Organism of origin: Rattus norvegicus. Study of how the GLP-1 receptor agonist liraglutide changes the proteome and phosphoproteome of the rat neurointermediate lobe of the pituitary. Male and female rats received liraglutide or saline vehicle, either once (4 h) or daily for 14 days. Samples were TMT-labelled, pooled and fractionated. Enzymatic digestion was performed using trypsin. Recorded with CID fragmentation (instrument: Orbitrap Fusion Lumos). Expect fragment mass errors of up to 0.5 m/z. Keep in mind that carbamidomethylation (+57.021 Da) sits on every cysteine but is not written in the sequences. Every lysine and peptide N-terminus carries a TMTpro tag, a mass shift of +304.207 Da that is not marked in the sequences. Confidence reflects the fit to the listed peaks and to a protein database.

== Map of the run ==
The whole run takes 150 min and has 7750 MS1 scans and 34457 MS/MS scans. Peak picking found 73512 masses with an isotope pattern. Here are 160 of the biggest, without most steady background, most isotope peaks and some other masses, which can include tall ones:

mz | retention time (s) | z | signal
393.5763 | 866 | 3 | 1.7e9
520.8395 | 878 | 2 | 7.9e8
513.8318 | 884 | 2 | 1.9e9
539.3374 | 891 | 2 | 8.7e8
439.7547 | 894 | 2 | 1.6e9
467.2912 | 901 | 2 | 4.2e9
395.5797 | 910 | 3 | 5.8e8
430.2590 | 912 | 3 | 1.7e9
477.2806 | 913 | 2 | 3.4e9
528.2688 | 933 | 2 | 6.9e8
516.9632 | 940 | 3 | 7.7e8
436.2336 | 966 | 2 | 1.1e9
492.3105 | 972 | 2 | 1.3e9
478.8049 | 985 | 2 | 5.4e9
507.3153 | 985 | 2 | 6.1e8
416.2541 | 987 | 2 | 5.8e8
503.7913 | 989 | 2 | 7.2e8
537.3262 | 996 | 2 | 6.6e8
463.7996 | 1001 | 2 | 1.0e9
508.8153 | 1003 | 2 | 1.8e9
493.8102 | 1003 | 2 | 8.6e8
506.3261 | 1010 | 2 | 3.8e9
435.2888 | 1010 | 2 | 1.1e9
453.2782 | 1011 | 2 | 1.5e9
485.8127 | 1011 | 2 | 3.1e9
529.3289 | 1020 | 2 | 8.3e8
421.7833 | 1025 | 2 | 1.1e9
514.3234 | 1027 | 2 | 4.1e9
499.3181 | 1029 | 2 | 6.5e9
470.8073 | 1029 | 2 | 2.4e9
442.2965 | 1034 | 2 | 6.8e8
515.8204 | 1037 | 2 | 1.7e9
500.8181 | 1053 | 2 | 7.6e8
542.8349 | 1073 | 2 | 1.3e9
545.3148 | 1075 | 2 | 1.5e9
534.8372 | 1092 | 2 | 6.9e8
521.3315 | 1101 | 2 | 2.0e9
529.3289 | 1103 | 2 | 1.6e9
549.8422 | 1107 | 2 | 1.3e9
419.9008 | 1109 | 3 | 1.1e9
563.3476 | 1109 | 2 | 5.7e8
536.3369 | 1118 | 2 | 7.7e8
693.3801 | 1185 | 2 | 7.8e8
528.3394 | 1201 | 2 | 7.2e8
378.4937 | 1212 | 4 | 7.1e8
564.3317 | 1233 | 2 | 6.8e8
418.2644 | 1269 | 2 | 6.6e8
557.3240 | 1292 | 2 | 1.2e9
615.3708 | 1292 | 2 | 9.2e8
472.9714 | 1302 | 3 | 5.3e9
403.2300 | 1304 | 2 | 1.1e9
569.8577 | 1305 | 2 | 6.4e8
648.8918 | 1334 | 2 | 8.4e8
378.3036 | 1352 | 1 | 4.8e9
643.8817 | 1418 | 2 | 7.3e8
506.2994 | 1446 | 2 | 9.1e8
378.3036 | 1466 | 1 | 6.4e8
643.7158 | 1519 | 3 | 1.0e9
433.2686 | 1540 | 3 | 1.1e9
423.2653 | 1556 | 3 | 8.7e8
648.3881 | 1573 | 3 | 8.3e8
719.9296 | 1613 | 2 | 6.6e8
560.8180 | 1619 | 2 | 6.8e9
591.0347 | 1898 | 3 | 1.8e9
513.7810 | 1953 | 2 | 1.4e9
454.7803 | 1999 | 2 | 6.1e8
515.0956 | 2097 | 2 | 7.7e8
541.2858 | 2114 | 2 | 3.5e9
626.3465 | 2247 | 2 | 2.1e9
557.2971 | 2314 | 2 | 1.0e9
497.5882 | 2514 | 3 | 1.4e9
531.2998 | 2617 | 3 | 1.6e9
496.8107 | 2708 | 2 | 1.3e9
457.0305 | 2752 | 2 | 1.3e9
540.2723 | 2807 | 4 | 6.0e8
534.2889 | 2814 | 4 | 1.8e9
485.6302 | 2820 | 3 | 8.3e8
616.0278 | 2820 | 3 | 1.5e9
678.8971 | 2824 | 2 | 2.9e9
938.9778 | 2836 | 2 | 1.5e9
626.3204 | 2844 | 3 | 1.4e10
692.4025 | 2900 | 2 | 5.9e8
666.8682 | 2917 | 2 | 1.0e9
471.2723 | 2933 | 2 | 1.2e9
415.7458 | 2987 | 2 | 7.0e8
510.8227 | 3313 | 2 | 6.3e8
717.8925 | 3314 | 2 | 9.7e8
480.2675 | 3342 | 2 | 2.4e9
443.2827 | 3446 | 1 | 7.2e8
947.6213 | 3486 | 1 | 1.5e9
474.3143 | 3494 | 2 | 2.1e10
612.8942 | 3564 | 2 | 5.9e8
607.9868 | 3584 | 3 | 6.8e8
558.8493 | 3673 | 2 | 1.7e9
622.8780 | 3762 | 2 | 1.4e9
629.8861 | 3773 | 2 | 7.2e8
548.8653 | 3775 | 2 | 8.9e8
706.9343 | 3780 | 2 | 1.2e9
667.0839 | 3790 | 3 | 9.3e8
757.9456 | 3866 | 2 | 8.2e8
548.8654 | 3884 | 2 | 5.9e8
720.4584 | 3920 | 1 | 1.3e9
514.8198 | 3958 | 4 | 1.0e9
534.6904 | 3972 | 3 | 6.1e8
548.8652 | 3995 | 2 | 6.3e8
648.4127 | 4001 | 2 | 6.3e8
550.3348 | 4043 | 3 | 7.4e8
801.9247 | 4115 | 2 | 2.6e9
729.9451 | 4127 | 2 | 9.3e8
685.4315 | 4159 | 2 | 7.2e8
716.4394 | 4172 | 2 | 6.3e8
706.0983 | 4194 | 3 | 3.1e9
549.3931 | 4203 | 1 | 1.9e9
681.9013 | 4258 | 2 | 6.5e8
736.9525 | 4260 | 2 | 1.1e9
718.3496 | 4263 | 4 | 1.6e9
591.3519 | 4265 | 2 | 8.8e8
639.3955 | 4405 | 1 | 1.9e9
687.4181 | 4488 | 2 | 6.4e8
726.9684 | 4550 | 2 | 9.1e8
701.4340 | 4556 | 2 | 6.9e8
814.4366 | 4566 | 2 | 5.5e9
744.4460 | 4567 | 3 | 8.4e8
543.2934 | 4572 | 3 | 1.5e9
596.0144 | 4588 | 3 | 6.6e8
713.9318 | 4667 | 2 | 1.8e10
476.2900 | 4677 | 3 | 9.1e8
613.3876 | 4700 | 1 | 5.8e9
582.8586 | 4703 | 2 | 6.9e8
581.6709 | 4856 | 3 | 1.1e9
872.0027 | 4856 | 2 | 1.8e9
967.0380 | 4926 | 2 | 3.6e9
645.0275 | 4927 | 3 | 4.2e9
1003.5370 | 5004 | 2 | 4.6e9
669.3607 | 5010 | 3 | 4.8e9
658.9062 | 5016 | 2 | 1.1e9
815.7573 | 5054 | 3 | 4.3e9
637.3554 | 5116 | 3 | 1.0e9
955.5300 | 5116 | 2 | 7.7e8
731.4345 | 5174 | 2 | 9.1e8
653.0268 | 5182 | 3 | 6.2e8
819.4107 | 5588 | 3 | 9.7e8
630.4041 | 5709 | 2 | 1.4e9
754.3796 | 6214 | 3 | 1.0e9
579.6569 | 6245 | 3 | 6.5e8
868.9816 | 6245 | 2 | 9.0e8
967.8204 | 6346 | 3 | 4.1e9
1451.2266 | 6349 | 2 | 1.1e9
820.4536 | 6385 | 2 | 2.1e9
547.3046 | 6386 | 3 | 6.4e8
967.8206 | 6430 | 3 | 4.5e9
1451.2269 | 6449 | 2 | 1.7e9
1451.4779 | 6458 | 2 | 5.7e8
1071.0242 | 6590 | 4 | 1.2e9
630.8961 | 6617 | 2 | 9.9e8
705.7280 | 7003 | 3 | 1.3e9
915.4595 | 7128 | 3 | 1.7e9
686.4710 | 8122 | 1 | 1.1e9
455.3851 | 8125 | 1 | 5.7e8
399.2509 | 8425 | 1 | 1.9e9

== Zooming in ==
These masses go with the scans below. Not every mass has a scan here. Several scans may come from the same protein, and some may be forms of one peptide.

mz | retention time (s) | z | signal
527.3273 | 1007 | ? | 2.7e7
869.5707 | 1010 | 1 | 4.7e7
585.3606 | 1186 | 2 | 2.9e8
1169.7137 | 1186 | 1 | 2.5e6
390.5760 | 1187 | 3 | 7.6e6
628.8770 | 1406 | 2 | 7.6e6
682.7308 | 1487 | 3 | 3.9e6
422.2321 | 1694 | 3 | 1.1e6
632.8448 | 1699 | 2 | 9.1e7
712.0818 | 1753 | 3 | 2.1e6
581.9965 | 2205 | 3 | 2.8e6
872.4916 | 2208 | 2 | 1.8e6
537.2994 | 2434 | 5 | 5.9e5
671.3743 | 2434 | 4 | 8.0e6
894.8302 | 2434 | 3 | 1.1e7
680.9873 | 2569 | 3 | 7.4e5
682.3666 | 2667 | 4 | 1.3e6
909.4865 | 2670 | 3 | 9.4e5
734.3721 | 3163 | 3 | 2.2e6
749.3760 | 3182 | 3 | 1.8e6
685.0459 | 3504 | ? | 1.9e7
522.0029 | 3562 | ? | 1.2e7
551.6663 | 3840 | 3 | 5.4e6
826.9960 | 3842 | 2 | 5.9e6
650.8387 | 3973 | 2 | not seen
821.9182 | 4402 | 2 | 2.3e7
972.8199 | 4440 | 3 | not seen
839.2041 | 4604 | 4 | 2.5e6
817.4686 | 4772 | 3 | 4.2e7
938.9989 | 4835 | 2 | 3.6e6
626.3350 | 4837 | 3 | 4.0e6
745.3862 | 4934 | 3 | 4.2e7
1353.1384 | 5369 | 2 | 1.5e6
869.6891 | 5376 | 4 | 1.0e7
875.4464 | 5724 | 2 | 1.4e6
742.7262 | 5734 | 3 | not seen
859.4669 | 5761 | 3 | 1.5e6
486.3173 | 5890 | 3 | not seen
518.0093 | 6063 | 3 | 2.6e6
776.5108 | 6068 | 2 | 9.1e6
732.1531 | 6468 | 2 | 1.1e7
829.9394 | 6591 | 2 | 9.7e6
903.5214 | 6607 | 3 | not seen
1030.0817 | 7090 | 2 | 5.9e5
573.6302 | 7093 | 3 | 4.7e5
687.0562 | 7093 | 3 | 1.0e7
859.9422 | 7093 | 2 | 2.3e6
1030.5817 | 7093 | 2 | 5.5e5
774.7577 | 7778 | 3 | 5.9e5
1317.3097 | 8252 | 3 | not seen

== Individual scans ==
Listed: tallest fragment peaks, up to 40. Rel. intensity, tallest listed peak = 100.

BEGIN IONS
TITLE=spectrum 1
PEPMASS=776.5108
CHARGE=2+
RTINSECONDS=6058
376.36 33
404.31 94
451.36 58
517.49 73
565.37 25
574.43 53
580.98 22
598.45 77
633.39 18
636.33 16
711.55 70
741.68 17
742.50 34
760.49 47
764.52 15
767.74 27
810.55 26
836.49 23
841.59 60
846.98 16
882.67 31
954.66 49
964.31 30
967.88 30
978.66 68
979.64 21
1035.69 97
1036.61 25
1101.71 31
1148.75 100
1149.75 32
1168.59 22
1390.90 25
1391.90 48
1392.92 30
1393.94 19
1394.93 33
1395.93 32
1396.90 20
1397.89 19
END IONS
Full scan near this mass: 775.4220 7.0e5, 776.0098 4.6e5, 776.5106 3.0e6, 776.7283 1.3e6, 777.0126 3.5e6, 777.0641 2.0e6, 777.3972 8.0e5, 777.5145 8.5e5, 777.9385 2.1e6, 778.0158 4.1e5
Top candidate: VLGPAVIFK, probability 99%
Protein: Receptor-type tyrosine-protein phosphatase N2 (Ptprn2, Q63475)
Assigned peaks:
| m/z | ion |
|---|---|
| 1148.75 | y8 |
| 1035.69 | y7 |
| 404.31 | b1 |
| 598.45 | y2 |
| 517.49 | b2 |
| 711.55 | y3 |
| 978.66 | y6 |
| 841.59 | b6 |
| 451.36 | y1 |
| 574.43 | b3 |
| 954.66 | b7 |
| 742.50 | b5 |
| 376.36 | a1 |
| 1149.75 | y8 M+1 |
| 1101.71 | b8 |
| 767.74 | parent-H2O^2 |
| 810.55 | y4 |
| 1036.61 | y7 M+1 |
| 979.64 | y6 M+1 |

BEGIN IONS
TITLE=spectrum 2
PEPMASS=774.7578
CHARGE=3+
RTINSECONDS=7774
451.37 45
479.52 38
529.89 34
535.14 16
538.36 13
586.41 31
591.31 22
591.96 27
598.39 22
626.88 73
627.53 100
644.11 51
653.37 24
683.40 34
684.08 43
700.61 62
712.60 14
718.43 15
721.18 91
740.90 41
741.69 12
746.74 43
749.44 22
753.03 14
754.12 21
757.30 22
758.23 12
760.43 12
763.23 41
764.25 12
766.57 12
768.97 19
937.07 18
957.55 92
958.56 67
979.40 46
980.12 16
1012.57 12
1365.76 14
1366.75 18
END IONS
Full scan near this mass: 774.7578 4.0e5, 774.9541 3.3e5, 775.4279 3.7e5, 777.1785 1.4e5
Top candidate: TSISDMELALPDFFK, probability 90%
Protein: Cartilage associated protein (Crtap, A0A096MK61)
Assigned peaks:
| m/z | ion |
|---|---|
| 957.55 | y5 |
| 626.88 | b9^2 |
| 958.56 | y5 M+1 |
| 451.37 | y1 |
| 479.52 | y5^2 |
| 683.40 | b10^2 |
| 598.39 | y2 |
| 591.31 | b8^2 |
| 768.97 | parent-H2O^3 |
| 1366.75 | y9-NH3 |
| 535.14 | b7^2 |
| 1365.76 | b10 |

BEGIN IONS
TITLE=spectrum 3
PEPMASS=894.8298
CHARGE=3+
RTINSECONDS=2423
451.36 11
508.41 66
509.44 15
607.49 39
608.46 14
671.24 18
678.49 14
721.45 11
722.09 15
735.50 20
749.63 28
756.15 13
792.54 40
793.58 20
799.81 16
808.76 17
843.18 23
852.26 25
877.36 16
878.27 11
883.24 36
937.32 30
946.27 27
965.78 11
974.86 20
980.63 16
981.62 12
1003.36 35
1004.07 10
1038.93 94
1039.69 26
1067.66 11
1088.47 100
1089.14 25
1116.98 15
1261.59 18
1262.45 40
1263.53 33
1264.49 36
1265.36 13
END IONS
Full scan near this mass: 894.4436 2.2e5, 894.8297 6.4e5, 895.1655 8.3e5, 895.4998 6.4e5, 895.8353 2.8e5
Top candidate: KEGTGSTATSSSSTGGAVGK, probability 99%
Protein: Eukaryotic translation initiation factor 3 subunit H (Eif3h, Q6P9U8)
Assigned peaks:
| m/z | ion |
|---|---|
| 1088.47 | b18^2 |
| 1038.93 | b17^2 |
| 508.41 | y2 |
| 792.54 | y6 |
| 607.49 | y3 |
| 1003.36 | b16^2 |
| 946.27 | b14^2 |
| 852.26 | b12^2 |
| 843.18 | b12-H2O^2 |
| 735.50 | y5 |
| 793.58 | y6 M+1 |
| 974.86 | b15^2 |
| 671.24 | b8^2 |
| 808.76 | b11^2 |
| 980.63 | y8 |
| 1116.98 | b19^2 |
| 509.44 | y2 M+1 |
| 608.46 | y3 M+1 |
| 678.49 | y4 |
| 756.15 | b10-H2O^2 |
| 981.62 | y8 M+1 |
| 451.36 | y1 |
| 965.78 | b15-H2O^2 |
| 721.45 | b9^2 |
| 1067.66 | y9 |

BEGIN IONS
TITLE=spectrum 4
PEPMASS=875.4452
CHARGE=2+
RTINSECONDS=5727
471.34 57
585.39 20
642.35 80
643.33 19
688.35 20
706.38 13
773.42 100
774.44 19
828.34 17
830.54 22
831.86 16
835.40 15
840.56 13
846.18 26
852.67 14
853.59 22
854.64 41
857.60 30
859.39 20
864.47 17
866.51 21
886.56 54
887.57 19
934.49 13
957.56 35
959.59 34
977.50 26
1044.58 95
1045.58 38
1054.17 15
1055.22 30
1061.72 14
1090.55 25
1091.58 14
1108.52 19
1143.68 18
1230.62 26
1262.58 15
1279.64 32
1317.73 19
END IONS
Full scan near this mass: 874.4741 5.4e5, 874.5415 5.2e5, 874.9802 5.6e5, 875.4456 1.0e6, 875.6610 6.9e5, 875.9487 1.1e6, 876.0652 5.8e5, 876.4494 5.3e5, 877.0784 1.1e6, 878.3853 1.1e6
Top candidate: no confident match

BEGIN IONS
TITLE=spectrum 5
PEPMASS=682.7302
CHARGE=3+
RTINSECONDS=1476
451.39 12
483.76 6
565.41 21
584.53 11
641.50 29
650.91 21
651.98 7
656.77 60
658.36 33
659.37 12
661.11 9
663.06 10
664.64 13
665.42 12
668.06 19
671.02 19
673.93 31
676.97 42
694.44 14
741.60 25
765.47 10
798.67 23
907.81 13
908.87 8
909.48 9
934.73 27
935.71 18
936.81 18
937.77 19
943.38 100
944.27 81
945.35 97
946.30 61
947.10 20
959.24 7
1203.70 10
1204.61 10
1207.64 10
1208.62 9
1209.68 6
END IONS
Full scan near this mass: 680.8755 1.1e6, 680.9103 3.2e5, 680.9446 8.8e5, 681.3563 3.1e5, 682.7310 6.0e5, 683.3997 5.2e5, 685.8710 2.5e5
Top candidate: KTQSNNAENK, probability 99%
Protein: Serine/threonine-protein kinase MARK2 (Mark2, O08679)
Assigned peaks:
| m/z | ion |
|---|---|
| 641.50 | b6^2 |
| 741.60 | b8^2 |
| 798.67 | b9^2 |
| 565.41 | y2 |
| 668.06 | b7-H2O^2 |
| 694.44 | y3 |
| 451.39 | y1 |
| 584.53 | b5^2 |
| 765.47 | y4 |
| 483.76 | b3^2 |

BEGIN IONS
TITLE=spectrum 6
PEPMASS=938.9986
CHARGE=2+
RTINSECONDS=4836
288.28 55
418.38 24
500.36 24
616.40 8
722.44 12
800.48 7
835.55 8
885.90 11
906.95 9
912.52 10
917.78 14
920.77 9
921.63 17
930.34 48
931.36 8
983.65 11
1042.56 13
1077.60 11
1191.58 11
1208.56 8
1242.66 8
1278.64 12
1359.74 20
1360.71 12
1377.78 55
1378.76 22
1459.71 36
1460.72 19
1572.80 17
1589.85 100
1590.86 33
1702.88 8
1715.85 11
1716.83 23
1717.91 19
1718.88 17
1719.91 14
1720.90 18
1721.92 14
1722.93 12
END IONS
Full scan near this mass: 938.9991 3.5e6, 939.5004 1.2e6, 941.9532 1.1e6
Top candidate: LGCSLNQNSVPDIR, probability 99%
Protein: Dystroglycan 1 (Dag1, F1M8K0)
Assigned peaks:
| m/z | ion |
|---|---|
| 1589.85 | b12 |
| 288.28 | y2 |
| 1377.78 | b10 |
| 930.34 | parent-H2O^2 |
| 1459.71 | y13 |
| 1590.86 | b12 M+1 |
| 500.36 | y4 |
| 418.38 | b1 |
| 1378.76 | b10 M+1 |
| 1359.74 | b10-H2O |
| 1460.72 | y13 M+1 |
| 921.63 | a6 |
| 1572.80 | b12-NH3 |
| 1042.56 | y9 |
| 1278.64 | b9 |
| 722.44 | b4 |
| 1191.58 | b8 |
| 1077.60 | b7 |
| 1702.88 | b13 |
| 1242.66 | y11 |
| 835.55 | b5 |
| 800.48 | y7 |

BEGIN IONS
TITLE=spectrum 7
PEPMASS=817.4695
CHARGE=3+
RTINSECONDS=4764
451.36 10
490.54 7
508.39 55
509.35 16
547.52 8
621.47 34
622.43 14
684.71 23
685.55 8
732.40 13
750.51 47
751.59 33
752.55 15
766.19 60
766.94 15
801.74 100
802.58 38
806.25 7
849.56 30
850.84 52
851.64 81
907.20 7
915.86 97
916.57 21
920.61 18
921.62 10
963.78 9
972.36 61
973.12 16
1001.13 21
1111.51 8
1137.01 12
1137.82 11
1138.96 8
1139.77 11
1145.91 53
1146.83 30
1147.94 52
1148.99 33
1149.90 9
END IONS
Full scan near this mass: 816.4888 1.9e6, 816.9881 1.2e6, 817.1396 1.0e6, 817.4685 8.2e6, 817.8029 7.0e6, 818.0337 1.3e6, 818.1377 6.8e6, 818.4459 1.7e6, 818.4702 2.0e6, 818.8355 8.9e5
Top candidate: KLENCNYAVELGK, probability 50%; or KIENCNYAVELGK, probability 50%
Protein: Plastin-3 (Pls3, Q63598)
Assigned peaks, assuming the first:
| m/z | ion |
|---|---|
| 801.74 | b8^2 |
| 915.86 | b10^2 |
| 972.36 | b11^2 |
| 766.19 | b7^2 |
| 508.39 | y2 |
| 850.84 | b9^2 |
| 750.51 | y4 |
| 621.47 | y3 |
| 849.56 | y5 |
| 684.71 | b6^2 |
| 920.61 | y6 |
| 509.35 | y2 M+1 |
| 622.43 | y3 M+1 |
| 732.40 | y4-H2O |
| 921.62 | y6 M+1 |
| 451.36 | y1 |
| 547.52 | b4^2 |
| 490.54 | b3^2 |

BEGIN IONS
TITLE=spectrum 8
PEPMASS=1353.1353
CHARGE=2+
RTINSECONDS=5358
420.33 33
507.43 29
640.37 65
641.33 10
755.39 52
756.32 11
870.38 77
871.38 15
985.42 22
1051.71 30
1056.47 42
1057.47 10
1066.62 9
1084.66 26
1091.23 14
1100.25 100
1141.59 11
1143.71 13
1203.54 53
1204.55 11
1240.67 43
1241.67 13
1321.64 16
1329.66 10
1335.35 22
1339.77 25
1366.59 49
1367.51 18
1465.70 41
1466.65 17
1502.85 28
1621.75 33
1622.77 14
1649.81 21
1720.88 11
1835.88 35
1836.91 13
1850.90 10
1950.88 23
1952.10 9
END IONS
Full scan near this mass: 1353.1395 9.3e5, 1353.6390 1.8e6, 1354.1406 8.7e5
Top candidate: DSPPPGTQGVVYFADDDNTYSR, probability 99%
Protein: Galactosylgalactosylxylosylprotein 3-beta-glucuronosyltransferase (B3gat3, F7FLQ5)
Assigned peaks:
| m/z | ion |
|---|---|
| 1100.25 | y20^2 |
| 870.38 | y7 |
| 640.37 | y5 |
| 1203.54 | y10 |
| 755.39 | y6 |
| 1366.59 | y11 |
| 1240.67 | b10 |
| 1056.47 | y9 |
| 1465.70 | y12 |
| 1835.88 | b15 |
| 420.33 | b1 |
| 1621.75 | y14 |
| 1051.71 | y19^2 |
| 507.43 | b2 |
| 1502.85 | b12 |
| 1084.66 | b8 |
| 1339.77 | b11 |
| 1950.88 | b16 |
| 985.42 | y8 |
| 1649.81 | b13 |
| 1367.51 | y11 M+1 |
| 1466.65 | y12 M+1 |
| 1321.64 | b11-H2O |
| 871.38 | y7 M+1 |
| 1091.23 | y20-H2O^2 |
| 1622.77 | y14 M+1 |
| 1836.91 | b15 M+1 |
| 1241.67 | b10 M+1 |
| 1143.71 | y21^2 |
| 756.32 | y6 M+1 |
| 1720.88 | b14 |
| 1204.55 | y10 M+1 |
| 1141.59 | b9 |
| 641.33 | y5 M+1 |
| 1057.47 | y9 M+1 |
| 1850.90 | y16 |
| 1066.62 | b8-H2O |

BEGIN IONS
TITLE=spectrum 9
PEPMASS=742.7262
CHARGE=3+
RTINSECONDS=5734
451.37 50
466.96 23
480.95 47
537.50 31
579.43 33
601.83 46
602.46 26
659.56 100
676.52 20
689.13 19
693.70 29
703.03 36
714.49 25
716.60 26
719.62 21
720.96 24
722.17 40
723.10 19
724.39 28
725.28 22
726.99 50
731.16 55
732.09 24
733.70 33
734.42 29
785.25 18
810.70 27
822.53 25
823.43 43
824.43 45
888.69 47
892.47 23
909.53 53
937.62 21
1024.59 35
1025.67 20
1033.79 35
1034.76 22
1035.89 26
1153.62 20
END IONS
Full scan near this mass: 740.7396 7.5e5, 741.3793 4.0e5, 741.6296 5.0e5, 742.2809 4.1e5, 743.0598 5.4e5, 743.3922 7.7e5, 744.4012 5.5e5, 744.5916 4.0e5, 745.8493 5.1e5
Top candidate: WANFHLEN[+0.9840]SGWQK, probability 99%
Protein: Plastin-3 (Pls3, Q63598)
Assigned peaks:
| m/z | ion |
|---|---|
| 659.56 | b8^2 |
| 731.16 | b10^2 |
| 909.53 | y5 |
| 451.37 | y1 |
| 480.95 | b5^2 |
| 888.69 | b12^2 |
| 601.83 | b7^2 |
| 824.43 | b11^2 |
| 823.43 | b4 |
| 703.03 | b9^2 |
| 1024.59 | y6 |
| 579.43 | y2 |
| 537.50 | b6^2 |
| 822.53 | y4 |
| 892.47 | y5-NH3 |
| 1025.67 | y6 M+1 |
| 1153.62 | y7 |
| 676.52 | b3 |

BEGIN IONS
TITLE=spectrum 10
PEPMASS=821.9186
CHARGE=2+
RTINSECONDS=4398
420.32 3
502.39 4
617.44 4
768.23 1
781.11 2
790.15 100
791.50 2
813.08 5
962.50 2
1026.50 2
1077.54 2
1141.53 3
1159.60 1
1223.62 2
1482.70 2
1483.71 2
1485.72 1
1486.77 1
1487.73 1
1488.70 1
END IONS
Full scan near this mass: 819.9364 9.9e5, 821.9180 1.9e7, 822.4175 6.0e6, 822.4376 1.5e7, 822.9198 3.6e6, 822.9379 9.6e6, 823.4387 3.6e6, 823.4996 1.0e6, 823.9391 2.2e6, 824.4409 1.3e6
Top candidate: DSLSM[+15.9949]GDDTLLR, probability 90%
Protein: Receptor-type tyrosine-protein phosphatase N2 (Ptprn2, Q63475)
Assigned peaks:
| m/z | ion |
|---|---|
| 813.08 | parent-H2O^2 |
| 502.39 | y4 |
| 617.44 | y5 |
| 420.32 | b1 |
| 1141.53 | b8 |
| 1223.62 | y11 |
| 1026.50 | b7 |

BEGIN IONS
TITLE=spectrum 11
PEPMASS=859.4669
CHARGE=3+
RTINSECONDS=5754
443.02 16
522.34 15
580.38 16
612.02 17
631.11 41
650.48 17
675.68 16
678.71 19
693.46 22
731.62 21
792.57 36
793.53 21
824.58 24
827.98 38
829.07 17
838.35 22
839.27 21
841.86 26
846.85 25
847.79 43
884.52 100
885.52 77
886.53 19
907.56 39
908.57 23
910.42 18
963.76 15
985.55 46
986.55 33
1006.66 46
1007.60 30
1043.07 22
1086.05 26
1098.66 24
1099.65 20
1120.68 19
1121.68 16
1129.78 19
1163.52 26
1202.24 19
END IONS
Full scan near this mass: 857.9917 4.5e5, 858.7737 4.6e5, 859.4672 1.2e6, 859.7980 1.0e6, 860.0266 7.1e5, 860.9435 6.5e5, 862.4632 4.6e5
Top candidate: FQLVDVNTGAELTPHQTFVR, probability 99%
Protein: Dolichyl-diphosphooligosaccharide--protein glycosyltransferase subunit 2 (Rpn2, P25235)
Assigned peaks:
| m/z | ion |
|---|---|
| 884.52 | y7 |
| 985.55 | y8 |
| 1006.66 | b6 |
| 907.56 | b5 |
| 792.57 | b4 |
| 986.55 | y8 M+1 |
| 1007.60 | b6 M+1 |
| 1098.66 | y9 |
| 908.57 | b5 M+1 |
| 693.46 | b3 |
| 793.53 | b4 M+1 |
| 1099.65 | y9 M+1 |
| 678.71 | y12^2 |
| 1120.68 | b7 |
| 650.48 | y5 |
| 675.68 | b10^2 |
| 1121.68 | b7 M+1 |
| 580.38 | b2 |
| 443.02 | y7^2 |
| 522.34 | y4 |

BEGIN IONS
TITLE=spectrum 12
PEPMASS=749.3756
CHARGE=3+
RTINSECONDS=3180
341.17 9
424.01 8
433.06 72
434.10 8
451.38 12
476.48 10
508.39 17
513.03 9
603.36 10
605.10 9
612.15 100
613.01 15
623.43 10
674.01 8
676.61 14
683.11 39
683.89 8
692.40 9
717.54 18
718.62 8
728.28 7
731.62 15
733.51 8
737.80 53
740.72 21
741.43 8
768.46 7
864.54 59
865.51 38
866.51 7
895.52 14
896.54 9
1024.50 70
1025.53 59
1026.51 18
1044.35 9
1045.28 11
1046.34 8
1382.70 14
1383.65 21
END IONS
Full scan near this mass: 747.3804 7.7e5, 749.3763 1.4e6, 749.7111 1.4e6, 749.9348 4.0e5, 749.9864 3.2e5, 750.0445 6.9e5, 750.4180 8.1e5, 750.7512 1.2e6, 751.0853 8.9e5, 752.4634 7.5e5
Top candidate: M[+15.9949]NESLEPSSSPGSN[+0.9840]GK, probability 90%
Protein: GTP-binding protein Rab-3D (Rab3d, Q63942)
Assigned peaks:
| m/z | ion |
|---|---|
| 612.15 | y10^2 |
| 433.06 | y6^2 |
| 1024.50 | b6 |
| 864.54 | y6 |
| 683.11 | b10-H2O^2 |
| 865.51 | y6 M+1 |
| 740.72 | b11^2 |
| 508.39 | y2 |
| 731.62 | b11-H2O^2 |
| 1382.70 | b10 |
| 676.61 | y11^2 |
| 895.52 | b5 |
| 451.38 | y1 |
| 623.43 | y3 |
| 476.48 | y7^2 |
| 605.10 | b8^2 |
| 513.03 | b6^2 |
| 896.54 | b5 M+1 |

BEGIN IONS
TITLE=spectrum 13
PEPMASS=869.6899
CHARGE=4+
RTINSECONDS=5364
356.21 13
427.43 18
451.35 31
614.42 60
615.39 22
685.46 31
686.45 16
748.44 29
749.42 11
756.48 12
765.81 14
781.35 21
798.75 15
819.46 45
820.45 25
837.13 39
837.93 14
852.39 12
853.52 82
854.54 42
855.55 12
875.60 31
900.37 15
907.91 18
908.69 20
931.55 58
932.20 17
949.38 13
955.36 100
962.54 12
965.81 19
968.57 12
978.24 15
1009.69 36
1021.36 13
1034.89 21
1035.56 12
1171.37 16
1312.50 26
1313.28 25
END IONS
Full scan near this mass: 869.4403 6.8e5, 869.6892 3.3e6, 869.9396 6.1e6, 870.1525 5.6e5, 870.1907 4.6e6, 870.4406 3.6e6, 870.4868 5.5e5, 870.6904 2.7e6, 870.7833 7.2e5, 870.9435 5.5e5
Top candidate: EQADAPEEMLQDHRLPEVDDPAAYK, probability 99%
Protein: Receptor-type tyrosine-protein phosphatase N2 (Ptprn2, Q63475)
Assigned peaks:
| m/z | ion |
|---|---|
| 853.52 | y5 |
| 614.42 | y2 |
| 931.55 | b22^3 |
| 819.46 | b5 |
| 854.54 | y5 M+1 |
| 837.13 | b19^3 |
| 685.46 | y3 |
| 451.35 | y1 |
| 748.44 | b4 |
| 1312.50 | b20^2 |
| 820.45 | b5 M+1 |
| 1034.89 | b15^2 |
| 965.81 | y14^2 |
| 427.43 | y5^2 |
| 907.91 | y13^2 or b21^3 |
| 686.45 | y3 M+1 |
| 900.37 | b13^2 |
| 978.24 | b14^2 |
| 798.75 | b18^3 |
| 968.57 | y6 |
| 756.48 | y4 |
| 749.42 | b4 M+1 |

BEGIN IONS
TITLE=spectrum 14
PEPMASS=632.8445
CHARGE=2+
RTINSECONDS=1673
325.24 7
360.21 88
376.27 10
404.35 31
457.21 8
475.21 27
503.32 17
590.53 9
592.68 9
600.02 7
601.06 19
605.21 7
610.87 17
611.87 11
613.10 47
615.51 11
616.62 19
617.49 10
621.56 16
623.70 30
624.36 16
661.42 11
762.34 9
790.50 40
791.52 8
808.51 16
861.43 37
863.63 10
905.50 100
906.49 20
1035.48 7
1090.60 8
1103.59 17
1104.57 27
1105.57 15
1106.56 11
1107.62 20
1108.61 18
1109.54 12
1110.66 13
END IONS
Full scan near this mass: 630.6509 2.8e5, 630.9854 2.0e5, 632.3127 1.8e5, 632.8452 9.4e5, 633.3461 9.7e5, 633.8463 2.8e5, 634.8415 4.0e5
Top candidate: VVSAEDGQR, probability 99%
Protein: GTP-binding protein Rab-3D (Rab3d, Q63942)
Assigned peaks:
| m/z | ion |
|---|---|
| 905.50 | b6 |
| 360.21 | y3 |
| 790.50 | b5 |
| 861.43 | y8 |
| 404.35 | b1 |
| 623.70 | parent-H2O^2 |
| 475.21 | y4 |
| 906.49 | b6 M+1 |
| 503.32 | b2 |
| 661.42 | b4 |
| 376.27 | a1 |
| 590.53 | b3 |
| 762.34 | y7 |
| 457.21 | y4-H2O |
| 1090.60 | b8 |
| 791.52 | b5 M+1 |

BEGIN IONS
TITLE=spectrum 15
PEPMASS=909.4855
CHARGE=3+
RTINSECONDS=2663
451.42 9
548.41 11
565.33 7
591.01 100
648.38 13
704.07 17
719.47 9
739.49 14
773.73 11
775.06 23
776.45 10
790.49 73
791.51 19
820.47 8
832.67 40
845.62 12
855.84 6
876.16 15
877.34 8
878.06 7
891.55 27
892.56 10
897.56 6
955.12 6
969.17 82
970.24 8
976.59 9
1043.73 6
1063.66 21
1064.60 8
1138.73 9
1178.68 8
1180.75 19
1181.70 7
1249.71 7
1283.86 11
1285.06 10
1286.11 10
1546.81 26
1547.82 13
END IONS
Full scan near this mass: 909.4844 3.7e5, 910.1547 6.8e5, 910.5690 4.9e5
Top candidate: KAEQDPEAADSGEPQNK, probability 99%
Protein: Telomeric repeat-binding factor 2-interacting protein 1 (Terf2ip, Q5EAN7)
Assigned peaks:
| m/z | ion |
|---|---|
| 591.01 | b5^2 |
| 969.17 | b13^2 |
| 790.49 | y4 |
| 832.67 | b10^2 |
| 1546.81 | y12 |
| 775.06 | b9^2 |
| 1063.66 | y7 |
| 791.51 | y4 M+1 |
| 1180.75 | b5 |
| 704.07 | b7^2 |
| 876.16 | b11^2 |
| 739.49 | b8^2 |
| 1547.82 | y12 M+1 |
| 548.41 | y2-NH3 |
| 1138.73 | b16^2 |
| 451.42 | y1 |
| 976.59 | y6 |
| 1178.68 | y8 |
| 1064.60 | y7 M+1 |
| 1249.71 | y9 |
| 1181.70 | b5 M+1 |
| 565.33 | y2 |

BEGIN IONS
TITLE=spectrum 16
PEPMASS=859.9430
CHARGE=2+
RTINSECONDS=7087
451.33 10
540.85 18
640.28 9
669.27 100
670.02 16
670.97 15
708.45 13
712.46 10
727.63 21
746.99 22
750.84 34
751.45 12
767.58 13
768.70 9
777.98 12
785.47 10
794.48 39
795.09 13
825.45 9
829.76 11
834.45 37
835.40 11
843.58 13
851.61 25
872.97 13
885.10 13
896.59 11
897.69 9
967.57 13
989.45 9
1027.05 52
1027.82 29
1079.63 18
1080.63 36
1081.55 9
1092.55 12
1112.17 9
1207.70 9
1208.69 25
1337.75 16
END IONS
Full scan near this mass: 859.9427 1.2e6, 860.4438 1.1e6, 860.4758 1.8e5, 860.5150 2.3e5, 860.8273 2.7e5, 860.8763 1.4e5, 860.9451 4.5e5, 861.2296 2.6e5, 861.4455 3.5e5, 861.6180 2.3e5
Top candidate: LFMAQALQEYSN, probability 90%
Protein: Eukaryotic translation initiation factor 3 subunit H (Eif3h, Q6P9U8)
Assigned peaks:
| m/z | ion |
|---|---|
| 1079.63 | b7 |
| 767.58 | b4 |
| 640.28 | y5 |
| 1207.70 | b8 |

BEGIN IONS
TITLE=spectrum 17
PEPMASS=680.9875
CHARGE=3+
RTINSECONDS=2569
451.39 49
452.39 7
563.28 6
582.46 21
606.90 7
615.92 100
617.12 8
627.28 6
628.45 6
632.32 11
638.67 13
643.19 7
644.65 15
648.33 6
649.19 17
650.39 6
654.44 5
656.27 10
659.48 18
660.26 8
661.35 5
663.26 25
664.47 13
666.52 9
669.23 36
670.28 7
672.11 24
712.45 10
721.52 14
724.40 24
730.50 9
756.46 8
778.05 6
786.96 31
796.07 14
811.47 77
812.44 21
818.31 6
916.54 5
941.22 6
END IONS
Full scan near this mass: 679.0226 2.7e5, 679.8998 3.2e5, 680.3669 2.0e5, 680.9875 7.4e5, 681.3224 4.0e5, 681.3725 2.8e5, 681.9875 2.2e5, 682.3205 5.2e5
Top candidate: TCSASPGCCSSMK, probability 99%
Protein: Inositol-tetrakisphosphate 1-kinase (Itpk1, A0A0G2K7L4)
Assigned peaks:
| m/z | ion |
|---|---|
| 615.92 | y8^2 |
| 811.47 | b5 |
| 451.39 | y1 |
| 786.96 | b12-H2O^2 |
| 724.40 | b4 |
| 582.46 | y2 |
| 812.44 | b5 M+1 |
| 659.48 | y9^2 |
| 721.52 | b11-H2O^2 |
| 796.07 | b12^2 |
| 730.50 | b11^2 |
| 756.46 | y4 |
| 606.90 | y8-H2O^2 |
| 452.39 | y1 M+1 |
| 563.28 | b8^2 |
| 818.31 | y12^2 |
| 916.54 | y5 |

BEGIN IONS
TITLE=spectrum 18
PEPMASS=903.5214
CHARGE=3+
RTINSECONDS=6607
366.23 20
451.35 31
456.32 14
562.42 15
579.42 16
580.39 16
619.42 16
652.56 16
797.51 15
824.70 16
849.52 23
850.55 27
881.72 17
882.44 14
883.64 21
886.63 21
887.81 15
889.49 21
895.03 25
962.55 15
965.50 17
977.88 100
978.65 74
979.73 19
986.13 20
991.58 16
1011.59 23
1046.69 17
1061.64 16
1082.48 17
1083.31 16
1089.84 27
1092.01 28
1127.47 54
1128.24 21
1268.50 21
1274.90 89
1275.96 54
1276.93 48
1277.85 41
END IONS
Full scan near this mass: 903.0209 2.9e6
Top candidate: QADVMIVAGTLTNKMAPALR, probability 90%
Protein: NADH dehydrogenase [ubiquinone] iron-sulfur protein 7, mitochondrial (Ndufs7, A6K8N6)
Assigned peaks:
| m/z | ion |
|---|---|
| 1127.47 | b16^2 |
| 1092.01 | b15^2 |
| 849.52 | b5 |
| 619.42 | b3 |
| 1061.64 | b7 |
| 824.70 | y13^2 |
| 962.55 | b6 |
| 456.32 | y4 |

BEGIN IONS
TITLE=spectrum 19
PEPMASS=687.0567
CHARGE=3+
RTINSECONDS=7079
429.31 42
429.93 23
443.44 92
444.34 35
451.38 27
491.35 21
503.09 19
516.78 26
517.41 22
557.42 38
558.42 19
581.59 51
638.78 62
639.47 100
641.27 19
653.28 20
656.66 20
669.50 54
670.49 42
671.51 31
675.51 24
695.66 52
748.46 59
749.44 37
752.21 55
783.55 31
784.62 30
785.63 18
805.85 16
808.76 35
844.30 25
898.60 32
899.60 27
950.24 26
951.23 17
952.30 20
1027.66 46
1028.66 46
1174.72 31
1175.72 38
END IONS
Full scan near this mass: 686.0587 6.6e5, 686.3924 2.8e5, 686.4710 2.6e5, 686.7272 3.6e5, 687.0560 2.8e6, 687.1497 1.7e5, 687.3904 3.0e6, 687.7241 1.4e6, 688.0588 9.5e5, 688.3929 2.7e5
Top candidate: GELSGHFEDLLLAVVR, probability 99%
Protein: Annexin A3 (Anxa3, P14669)
Assigned peaks:
| m/z | ion |
|---|---|
| 443.44 | b6^2 |
| 638.78 | b9^2 |
| 748.46 | b5 |
| 752.21 | b11^2 |
| 695.66 | b10^2 |
| 581.59 | b8^2 |
| 1027.66 | y9 |
| 670.49 | y6 |
| 557.42 | y5 |
| 749.44 | b5 M+1 |
| 808.76 | b12^2 |
| 444.34 | y4 |
| 898.60 | y8 |
| 1174.72 | y10 |
| 783.55 | y7 |
| 516.78 | b7^2 |
| 844.30 | b13^2 |
| 491.35 | b2 |
| 656.66 | y11^2 |
| 558.42 | y5 M+1 |

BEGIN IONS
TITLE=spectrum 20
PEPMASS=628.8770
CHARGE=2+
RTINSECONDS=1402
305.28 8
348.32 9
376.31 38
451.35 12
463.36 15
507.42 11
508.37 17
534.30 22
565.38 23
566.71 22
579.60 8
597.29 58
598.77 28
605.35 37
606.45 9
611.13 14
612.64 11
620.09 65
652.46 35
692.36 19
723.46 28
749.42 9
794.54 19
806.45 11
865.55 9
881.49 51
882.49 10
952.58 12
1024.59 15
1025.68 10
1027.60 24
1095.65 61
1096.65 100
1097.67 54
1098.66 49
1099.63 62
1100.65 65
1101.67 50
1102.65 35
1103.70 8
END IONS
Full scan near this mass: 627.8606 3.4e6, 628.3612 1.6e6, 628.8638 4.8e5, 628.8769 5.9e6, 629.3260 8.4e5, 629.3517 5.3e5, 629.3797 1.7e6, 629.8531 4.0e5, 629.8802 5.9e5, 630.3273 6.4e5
Top candidate: ASAASGGK, probability 99%
Protein: Choline dehydrogenase, mitochondrial (Chdh, Q6UPE0)
Assigned peaks:
| m/z | ion |
|---|---|
| 620.09 | parent-H2O^2 |
| 881.49 | y7 |
| 376.31 | b1 |
| 605.35 | b4 |
| 652.46 | y4 |
| 723.46 | y5 |
| 565.38 | y3 |
| 534.30 | b3 |
| 692.36 | b5 |
| 794.54 | y6 |
| 508.37 | y2 |
| 463.36 | b2 |
| 451.35 | y1 |
| 806.45 | b7 |
| 882.49 | y7 M+1 |
| 606.45 | b4 M+1 |
| 749.42 | b6 |
| 348.32 | a1 |

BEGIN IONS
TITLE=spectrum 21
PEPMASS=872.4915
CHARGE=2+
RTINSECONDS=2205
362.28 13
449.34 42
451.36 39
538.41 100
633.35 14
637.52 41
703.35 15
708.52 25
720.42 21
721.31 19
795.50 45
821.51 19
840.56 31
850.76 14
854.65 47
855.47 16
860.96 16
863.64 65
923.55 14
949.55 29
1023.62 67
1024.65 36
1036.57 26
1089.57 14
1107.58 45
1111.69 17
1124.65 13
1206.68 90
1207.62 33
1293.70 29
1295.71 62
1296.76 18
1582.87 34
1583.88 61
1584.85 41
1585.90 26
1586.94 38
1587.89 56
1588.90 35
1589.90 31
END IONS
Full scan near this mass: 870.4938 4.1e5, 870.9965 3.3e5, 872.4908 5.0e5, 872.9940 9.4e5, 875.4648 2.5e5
Top candidate: GSPSSTQSAVSK, probability 99%
Protein: NADH dehydrogenase [ubiquinone] iron-sulfur protein 7, mitochondrial (Ndufs7, A6K8N6)
Assigned peaks:
| m/z | ion |
|---|---|
| 538.41 | y2 |
| 1206.68 | b10 |
| 863.64 | parent-H2O^2 |
| 1295.71 | y10 |
| 795.50 | y5 |
| 1107.58 | b9 |
| 449.34 | b2 |
| 637.52 | y3 |
| 451.36 | y1 |
| 1024.65 | y7 |
| 1207.62 | b10 M+1 |
| 1293.70 | b11 |
| 949.55 | b7 |
| 1036.57 | b8 |
| 708.52 | y4 |
| 720.42 | b5 |
| 821.51 | b6 |
| 1296.76 | y10 M+1 |
| 1111.69 | y8 |
| 1089.57 | b9-H2O |
| 923.55 | y6 |
| 633.35 | b4 |
| 362.28 | b1 |

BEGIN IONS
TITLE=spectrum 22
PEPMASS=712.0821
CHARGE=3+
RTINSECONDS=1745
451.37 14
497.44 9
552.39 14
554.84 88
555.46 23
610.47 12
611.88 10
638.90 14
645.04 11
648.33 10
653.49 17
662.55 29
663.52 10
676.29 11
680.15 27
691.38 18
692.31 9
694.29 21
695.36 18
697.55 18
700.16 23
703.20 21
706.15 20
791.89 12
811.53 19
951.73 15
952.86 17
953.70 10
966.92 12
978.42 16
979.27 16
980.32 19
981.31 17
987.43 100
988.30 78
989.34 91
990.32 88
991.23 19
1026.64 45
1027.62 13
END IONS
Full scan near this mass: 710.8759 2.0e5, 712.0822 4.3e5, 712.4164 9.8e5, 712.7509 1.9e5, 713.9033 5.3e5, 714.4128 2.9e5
Top candidate: KQQDGGTTGTTK, probability 99%
Protein: ASH2 like histone lysine methyltransferase complex subunit (Ash2l, A0A0G2JT90)
Assigned peaks:
| m/z | ion |
|---|---|
| 554.84 | b4^2 |
| 1026.64 | y8 |
| 662.55 | b7^2 |
| 706.15 | parent-H2O^3 |
| 811.53 | y5 |
| 653.49 | y3 |
| 451.37 | y1 |
| 552.39 | y2 |
| 1027.62 | y8 M+1 |
| 791.89 | b10^2 |
| 611.88 | b6^2 |
| 497.44 | b3^2 |

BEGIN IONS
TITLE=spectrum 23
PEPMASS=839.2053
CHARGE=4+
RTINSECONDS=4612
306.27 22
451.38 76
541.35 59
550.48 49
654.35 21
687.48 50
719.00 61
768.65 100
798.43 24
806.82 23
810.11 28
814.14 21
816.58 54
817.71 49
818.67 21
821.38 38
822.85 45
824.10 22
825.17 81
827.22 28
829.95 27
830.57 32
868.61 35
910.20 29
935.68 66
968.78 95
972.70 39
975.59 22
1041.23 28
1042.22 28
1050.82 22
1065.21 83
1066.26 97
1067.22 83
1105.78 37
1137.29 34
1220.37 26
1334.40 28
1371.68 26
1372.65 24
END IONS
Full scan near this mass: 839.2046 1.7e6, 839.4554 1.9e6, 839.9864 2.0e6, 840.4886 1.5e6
Top candidate: KSEQPEEVLSSEEETAGVEHVK, probability 99%
Protein: Receptor-type tyrosine-protein phosphatase N2 (Ptprn2, Q63475)
Assigned peaks:
| m/z | ion |
|---|---|
| 768.65 | b8^2 |
| 968.78 | b21^3 |
| 825.17 | b9^2 |
| 451.38 | y1 |
| 935.68 | b3-H2O or b20^3 |
| 719.00 | b7^2 |
| 541.35 | b4^2 |
| 816.58 | y4 |
| 687.48 | y3 |
| 550.48 | y2 |
| 972.70 | y6 |
| 1105.78 | b14^2 |
| 868.61 | b10^2 |
| 1137.29 | y18^2 |
| 910.20 | y14^2 |
| 810.11 | y12^2 |
| 1041.23 | b13^2 |
| 1334.40 | b19^2 |
| 1220.37 | b17^2 |
| 654.35 | b6^2 |

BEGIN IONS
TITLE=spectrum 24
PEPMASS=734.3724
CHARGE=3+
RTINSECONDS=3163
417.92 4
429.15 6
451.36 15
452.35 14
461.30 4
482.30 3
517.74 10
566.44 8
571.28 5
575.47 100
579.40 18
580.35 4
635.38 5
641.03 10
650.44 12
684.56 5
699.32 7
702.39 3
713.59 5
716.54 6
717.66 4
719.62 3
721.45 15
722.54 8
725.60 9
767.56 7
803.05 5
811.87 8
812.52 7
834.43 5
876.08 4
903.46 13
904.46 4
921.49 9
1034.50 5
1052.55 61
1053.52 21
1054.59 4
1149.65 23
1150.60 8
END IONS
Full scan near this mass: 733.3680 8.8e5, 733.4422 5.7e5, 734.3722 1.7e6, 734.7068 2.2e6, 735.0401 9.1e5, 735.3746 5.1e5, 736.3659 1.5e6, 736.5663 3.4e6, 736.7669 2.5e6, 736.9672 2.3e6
Top candidate: NTDQASMPDN[+0.9840]TAAQK, probability 50%
Protein: Myosin-9 (Myh9, Q62812) (or a close relative), if the peptide is right
Assigned peaks:
| m/z | ion |
|---|---|
| 575.47 | y8^2 or b8^2 |
| 1052.55 | y7 or b7 |
| 1149.65 | y8 or b8 |
| 579.40 | y2 |
| 721.45 | y4 |
| 451.36 | y1 |
| 903.46 | b6-H2O |
| 650.44 | y3 |
| 517.74 | b7-H2O^2 or y7-H2O^2 |
| 641.03 | y9^2 |
| 921.49 | b6 |
| 722.54 | y4 M+1 |
| 566.44 | b8-H2O^2 or y8-H2O^2 |
| 811.87 | b13^2 |
| 767.56 | b12-H2O^2 |
| 834.43 | b5 |
| 684.56 | y10^2 |
| 803.05 | b13-H2O^2 |
| 635.38 | b3 |
| 580.35 | y2 M+1 |
| 876.08 | b14^2 |

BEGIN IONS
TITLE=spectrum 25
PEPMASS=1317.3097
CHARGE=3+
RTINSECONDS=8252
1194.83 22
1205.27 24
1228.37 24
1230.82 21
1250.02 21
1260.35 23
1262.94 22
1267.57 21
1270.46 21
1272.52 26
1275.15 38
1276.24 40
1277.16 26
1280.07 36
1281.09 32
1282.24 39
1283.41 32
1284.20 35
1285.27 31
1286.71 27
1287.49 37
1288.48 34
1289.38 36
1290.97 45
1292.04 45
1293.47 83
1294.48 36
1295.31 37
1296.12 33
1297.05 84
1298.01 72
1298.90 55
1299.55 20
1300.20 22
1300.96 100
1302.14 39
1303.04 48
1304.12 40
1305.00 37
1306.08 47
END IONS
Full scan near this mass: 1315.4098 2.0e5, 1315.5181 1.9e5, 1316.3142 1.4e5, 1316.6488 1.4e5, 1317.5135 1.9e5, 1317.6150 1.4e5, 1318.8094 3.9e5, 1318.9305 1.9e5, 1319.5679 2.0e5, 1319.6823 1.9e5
Top candidate: not identified

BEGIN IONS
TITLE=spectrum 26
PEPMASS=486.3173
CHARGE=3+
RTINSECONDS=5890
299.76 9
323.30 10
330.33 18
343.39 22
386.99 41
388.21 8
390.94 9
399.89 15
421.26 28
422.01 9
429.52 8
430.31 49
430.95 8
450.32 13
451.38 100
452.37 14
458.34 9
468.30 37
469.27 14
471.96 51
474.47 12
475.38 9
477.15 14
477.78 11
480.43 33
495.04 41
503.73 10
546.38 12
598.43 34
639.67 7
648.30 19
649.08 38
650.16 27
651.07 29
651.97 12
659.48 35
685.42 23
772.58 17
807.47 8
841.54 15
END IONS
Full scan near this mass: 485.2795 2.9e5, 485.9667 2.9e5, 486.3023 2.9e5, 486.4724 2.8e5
Top candidate: QLLLSFK, probability 80%
Assigned peaks:
| m/z | ion |
|---|---|
| 451.38 | y1 |
| 430.31 | b5^2 |
| 495.04 | b6-H2O^2 |
| 386.99 | b4^2 |
| 659.48 | b3 |
| 598.43 | y2 |
| 480.43 | parent-H2O^3 |
| 685.42 | y3 |
| 343.39 | y3^2 |
| 772.58 | b4 |
| 841.54 | b5-H2O |
| 399.89 | y4^2 |
| 452.37 | y1 M+1 |
| 546.38 | b2 |
| 299.76 | y2^2 |
| 390.94 | y4-H2O^2 |

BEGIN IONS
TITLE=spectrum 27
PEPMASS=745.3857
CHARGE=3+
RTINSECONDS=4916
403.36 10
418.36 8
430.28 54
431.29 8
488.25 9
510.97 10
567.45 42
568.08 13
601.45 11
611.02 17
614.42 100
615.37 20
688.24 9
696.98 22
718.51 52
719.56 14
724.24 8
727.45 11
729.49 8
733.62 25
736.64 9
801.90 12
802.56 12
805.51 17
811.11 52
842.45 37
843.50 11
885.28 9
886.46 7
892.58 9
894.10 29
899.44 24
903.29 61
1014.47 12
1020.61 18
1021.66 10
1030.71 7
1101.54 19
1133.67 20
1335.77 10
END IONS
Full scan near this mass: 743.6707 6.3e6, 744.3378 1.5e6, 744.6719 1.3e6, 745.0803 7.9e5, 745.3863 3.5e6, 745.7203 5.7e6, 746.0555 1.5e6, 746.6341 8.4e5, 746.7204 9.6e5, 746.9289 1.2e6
Top candidate: INSVSSQLSDGPMPSPSAR, probability 99%
Protein: Receptor-type tyrosine-protein phosphatase N2 (Ptprn2, Q63475)
Assigned peaks:
| m/z | ion |
|---|---|
| 614.42 | y6 |
| 903.29 | b15^2 |
| 430.28 | y4 |
| 811.11 | b13^2 |
| 718.51 | b4 |
| 567.45 | b8^2 |
| 842.45 | y8 |
| 894.10 | b15-H2O^2 |
| 899.44 | y9 |
| 696.98 | b11^2 |
| 615.37 | y6 M+1 |
| 1133.67 | b8 |
| 1101.54 | y11 |
| 1020.61 | b7 |
| 611.02 | b9^2 |
| 805.51 | b5 |
| 719.56 | b4 M+1 |
| 1014.47 | y10 |
| 801.90 | b13-H2O^2 |
| 601.45 | b3-H2O |
| 843.50 | y8 M+1 |
| 727.45 | y7-H2O |
| 1335.77 | b10 |
| 1021.66 | b7 M+1 |
| 510.97 | b7^2 |
| 403.36 | b5^2 |
| 736.64 | b12-H2O^2 |
| 892.58 | b6 |
| 418.36 | b1 |
| 431.29 | y4 M+1 |
| 1030.71 | b18^2 |

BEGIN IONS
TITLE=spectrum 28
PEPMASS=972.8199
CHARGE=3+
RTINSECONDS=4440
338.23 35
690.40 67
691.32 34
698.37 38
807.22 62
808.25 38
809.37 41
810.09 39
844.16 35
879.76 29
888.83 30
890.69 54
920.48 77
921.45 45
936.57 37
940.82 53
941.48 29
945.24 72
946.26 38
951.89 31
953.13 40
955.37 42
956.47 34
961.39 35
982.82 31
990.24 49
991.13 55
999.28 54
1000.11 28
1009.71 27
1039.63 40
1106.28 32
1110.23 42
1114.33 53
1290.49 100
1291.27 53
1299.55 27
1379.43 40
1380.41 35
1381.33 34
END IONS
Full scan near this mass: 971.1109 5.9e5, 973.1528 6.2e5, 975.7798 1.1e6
Top candidate: KHYGCSLYSAIQSDTSGDYR, probability 60%
Protein: Annexin A3 (Anxa3, P14669), if the peptide is right
Assigned peaks:
| m/z | ion |
|---|---|
| 1290.49 | b18^2 |
| 945.24 | b11^2 |
| 940.82 | y17^2 |
| 1110.23 | b14^2 |
| 809.37 | b8^2 |
| 698.37 | y6 |
| 338.23 | y2 |
| 888.83 | b10^2 |
| 879.76 | b10-H2O^2 |
| 1299.55 | y12 |

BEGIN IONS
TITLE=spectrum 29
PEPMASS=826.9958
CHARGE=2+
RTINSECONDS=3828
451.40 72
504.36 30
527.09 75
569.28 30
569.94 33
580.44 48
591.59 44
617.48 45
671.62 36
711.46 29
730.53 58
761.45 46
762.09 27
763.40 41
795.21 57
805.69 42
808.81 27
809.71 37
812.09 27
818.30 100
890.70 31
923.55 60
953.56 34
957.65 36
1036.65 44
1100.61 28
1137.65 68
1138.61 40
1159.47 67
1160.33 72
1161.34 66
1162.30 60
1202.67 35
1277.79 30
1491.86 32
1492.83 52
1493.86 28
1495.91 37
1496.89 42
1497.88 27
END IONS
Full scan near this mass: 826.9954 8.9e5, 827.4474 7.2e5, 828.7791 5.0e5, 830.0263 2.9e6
Top candidate: AQLLTNQEK, probability 99%
Protein: Mitochondrial ribosomal protein S30 (Mrps30, A0A8I6AUY4)
Assigned peaks:
| m/z | ion |
|---|---|
| 818.30 | parent-H2O^2 |
| 451.40 | y1 |
| 923.55 | y5 |
| 730.53 | b4 |
| 580.44 | y2 |
| 617.48 | b3 |
| 1036.65 | y6 |
| 1202.67 | b8 |
| 504.36 | b2 |
| 1277.79 | y8 |

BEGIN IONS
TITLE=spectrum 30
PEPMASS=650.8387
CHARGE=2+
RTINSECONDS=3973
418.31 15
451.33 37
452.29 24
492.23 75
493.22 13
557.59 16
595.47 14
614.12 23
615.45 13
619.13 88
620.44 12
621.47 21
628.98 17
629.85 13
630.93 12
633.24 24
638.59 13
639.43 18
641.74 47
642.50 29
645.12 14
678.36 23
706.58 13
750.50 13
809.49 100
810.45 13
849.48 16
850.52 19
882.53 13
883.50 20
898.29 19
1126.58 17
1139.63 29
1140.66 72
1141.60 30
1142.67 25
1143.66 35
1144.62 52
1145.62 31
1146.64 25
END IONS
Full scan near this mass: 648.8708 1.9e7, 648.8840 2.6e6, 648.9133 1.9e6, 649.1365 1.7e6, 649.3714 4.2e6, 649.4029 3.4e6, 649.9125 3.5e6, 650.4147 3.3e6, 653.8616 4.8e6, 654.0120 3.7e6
Top candidate: FELDTSER, probability 80%
Protein: Dolichyl-diphosphooligosaccharide--protein glycosyltransferase subunit 2 (Rpn2, P25235), if the peptide is right
Assigned peaks:
| m/z | ion |
|---|---|
| 809.49 | b4 |
| 492.23 | y4 |
| 641.74 | parent-H2O^2 |
| 1126.58 | b7 |
| 849.48 | y7 |
| 493.22 | y4 M+1 |
| 810.45 | b4 M+1 |

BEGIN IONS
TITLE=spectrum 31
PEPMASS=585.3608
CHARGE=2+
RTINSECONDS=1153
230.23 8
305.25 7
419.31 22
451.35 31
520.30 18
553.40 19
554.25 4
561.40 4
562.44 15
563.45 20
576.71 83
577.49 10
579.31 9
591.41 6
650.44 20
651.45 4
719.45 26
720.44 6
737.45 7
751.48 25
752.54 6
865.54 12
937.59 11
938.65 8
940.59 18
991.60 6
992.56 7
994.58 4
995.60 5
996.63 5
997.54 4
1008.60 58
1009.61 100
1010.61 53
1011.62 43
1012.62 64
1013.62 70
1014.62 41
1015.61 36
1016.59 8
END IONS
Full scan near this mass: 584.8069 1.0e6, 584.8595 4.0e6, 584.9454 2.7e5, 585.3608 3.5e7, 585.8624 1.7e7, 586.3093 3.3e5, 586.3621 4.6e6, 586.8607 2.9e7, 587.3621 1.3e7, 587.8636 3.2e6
Top candidate: AGGAASK, probability 90%
Protein: AN1-type zinc finger protein 1 (Zfand1, A6IH39)
Assigned peaks:
| m/z | ion |
|---|---|
| 576.71 | parent-H2O^2 |
| 451.35 | y1 |
| 719.45 | b6 |
| 520.30 | y2-H2O |
| 737.45 | y5 |
| 591.41 | y3-H2O |
| 561.40 | b4 |

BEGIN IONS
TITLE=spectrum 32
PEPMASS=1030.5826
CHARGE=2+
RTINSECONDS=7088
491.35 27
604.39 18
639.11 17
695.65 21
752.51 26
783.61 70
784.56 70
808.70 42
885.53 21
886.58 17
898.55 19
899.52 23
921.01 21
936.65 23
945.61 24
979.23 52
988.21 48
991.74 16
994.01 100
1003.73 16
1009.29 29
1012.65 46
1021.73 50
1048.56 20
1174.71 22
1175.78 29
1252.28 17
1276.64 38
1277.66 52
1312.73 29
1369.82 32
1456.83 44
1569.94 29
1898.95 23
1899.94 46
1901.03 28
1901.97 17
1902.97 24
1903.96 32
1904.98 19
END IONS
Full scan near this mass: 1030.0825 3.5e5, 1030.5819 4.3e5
Top candidate: GELSGHFEDLLLAVVR selected as M+1, probability 85%
Protein: Annexin A3 (Anxa3, P14669)
Assigned peaks:
| m/z | ion |
|---|---|
| 783.61 | y7 |
| 808.70 | b12^2 |
| 1276.64 | b9 |
| 491.35 | b2 |
| 1174.71 | y10 |
| 885.53 | b6 |
| 695.65 | b10^2 |
| 898.55 | y8 |
| 604.39 | b3 |
| 639.11 | b9^2 |

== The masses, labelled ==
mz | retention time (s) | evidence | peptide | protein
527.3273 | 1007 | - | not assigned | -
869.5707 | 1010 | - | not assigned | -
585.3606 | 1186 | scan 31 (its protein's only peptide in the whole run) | AGGAASK | Zfand1 (rests on one peptide)
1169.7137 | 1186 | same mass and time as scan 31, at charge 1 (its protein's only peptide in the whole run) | AGGAASK | Zfand1 (rests on one peptide)
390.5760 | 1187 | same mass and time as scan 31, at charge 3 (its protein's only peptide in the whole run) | AGGAASK | Zfand1 (rests on one peptide)
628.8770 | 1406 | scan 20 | ASAASGGK | Chdh
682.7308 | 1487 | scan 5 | KTQSNNAENK | Mark2
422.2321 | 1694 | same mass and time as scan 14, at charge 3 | VVSAEDGQR | Rab3d
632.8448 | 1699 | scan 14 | VVSAEDGQR | Rab3d
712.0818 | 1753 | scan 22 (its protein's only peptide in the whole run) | KQQDGGTTGTTK | Ash2l (rests on one peptide)
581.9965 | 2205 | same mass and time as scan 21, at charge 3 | GSPSSTQSAVSK | Ndufs7
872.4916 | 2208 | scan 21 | GSPSSTQSAVSK | Ndufs7
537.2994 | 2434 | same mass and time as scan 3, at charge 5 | KEGTGSTATSSSSTGGAVGK | Eif3h
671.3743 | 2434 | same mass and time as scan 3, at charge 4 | KEGTGSTATSSSSTGGAVGK | Eif3h
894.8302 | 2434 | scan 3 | KEGTGSTATSSSSTGGAVGK | Eif3h
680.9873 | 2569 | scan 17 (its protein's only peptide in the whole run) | TCSASPGCCSSMK | Itpk1 (rests on one peptide)
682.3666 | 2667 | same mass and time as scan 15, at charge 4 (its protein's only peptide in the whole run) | KAEQDPEAADSGEPQNK | Terf2ip (rests on one peptide)
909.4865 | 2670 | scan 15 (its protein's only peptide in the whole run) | KAEQDPEAADSGEPQNK | Terf2ip (rests on one peptide)
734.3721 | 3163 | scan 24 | NTDQASMPDN[+0.9840]TAAQK (only a guess) | Myh9 (or a close relative), if the peptide is right
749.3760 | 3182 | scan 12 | M[+15.9949]NESLEPSSSPGSN[+0.9840]GK | Rab3d
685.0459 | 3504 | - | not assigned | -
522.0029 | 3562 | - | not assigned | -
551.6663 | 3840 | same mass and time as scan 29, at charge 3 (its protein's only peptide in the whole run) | AQLLTNQEK | Mrps30 (rests on one peptide)
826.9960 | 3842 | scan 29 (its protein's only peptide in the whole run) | AQLLTNQEK | Mrps30 (rests on one peptide)
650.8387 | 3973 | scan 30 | FELDTSER (uncertain) | Rpn2, if the peptide is right
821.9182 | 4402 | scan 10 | DSLSM[+15.9949]GDDTLLR | Ptprn2
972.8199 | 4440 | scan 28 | KHYGCSLYSAIQSDTSGDYR (uncertain) | Anxa3, if the peptide is right
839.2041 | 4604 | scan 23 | KSEQPEEVLSSEEETAGVEHVK | Ptprn2
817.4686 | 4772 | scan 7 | KLENCNYAVELGK (I or L uncertain) | Pls3
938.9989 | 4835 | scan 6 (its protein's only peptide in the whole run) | LGCSLNQNSVPDIR | Dag1 (rests on one peptide)
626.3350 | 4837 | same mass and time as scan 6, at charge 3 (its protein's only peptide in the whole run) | LGCSLNQNSVPDIR | Dag1 (rests on one peptide)
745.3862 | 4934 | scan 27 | INSVSSQLSDGPMPSPSAR | Ptprn2
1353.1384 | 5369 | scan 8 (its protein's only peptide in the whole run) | DSPPPGTQGVVYFADDDNTYSR | B3gat3 (rests on one peptide)
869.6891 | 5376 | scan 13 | EQADAPEEMLQDHRLPEVDDPAAYK | Ptprn2
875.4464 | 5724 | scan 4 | not assigned | -
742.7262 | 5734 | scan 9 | WANFHLEN[+0.9840]SGWQK | Pls3
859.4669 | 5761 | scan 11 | FQLVDVNTGAELTPHQTFVR | Rpn2
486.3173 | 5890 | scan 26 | QLLLSFK (uncertain) | -
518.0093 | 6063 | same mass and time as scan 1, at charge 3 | VLGPAVIFK | Ptprn2
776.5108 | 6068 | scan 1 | VLGPAVIFK | Ptprn2
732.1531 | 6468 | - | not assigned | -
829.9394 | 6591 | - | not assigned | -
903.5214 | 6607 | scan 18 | QADVMIVAGTLTNKMAPALR | Ndufs7
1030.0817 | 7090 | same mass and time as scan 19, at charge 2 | GELSGHFEDLLLAVVR | Anxa3
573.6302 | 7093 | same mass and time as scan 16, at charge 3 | LFMAQALQEYSN | Eif3h
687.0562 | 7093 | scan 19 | GELSGHFEDLLLAVVR | Anxa3
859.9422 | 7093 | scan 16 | LFMAQALQEYSN | Eif3h
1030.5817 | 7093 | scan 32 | GELSGHFEDLLLAVVR selected as M+1 | Anxa3
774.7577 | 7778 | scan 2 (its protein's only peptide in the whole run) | TSISDMELALPDFFK | Crtap (rests on one peptide)
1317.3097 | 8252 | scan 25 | not assigned | -

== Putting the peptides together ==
- Scans 1, 10, 13, 23 and 27: 5 peptides of Receptor-type tyrosine-protein phosphatase N2 (Ptprn2, Q63475). These scans cover residues 290-301, 354-378, 415-436, 538-546 and 679-697 of its 1004 residues.
- Scans 3 and 16: 2 peptides of Eukaryotic translation initiation factor 3 subunit H (Eif3h, Q6P9U8). These scans cover residues 5-24 and 341-352 of its 352 residues.
- Scans 7 and 9: 2 peptides of Plastin-3 (Pls3, Q63598). These scans cover residues 276-288 and 459-471 of its 630 residues.
- Scans 12 and 14: 2 peptides of GTP-binding protein Rab-3D (Rab3d, Q63942). These scans cover residues 144-152 and 187-202 of its 219 residues.
- Scans 18 and 21: 2 peptides of NADH dehydrogenase [ubiquinone] iron-sulfur protein 7, mitochondrial (Ndufs7, A6K8N6). These scans cover residues 36-47 and 121-140 of its 218 residues.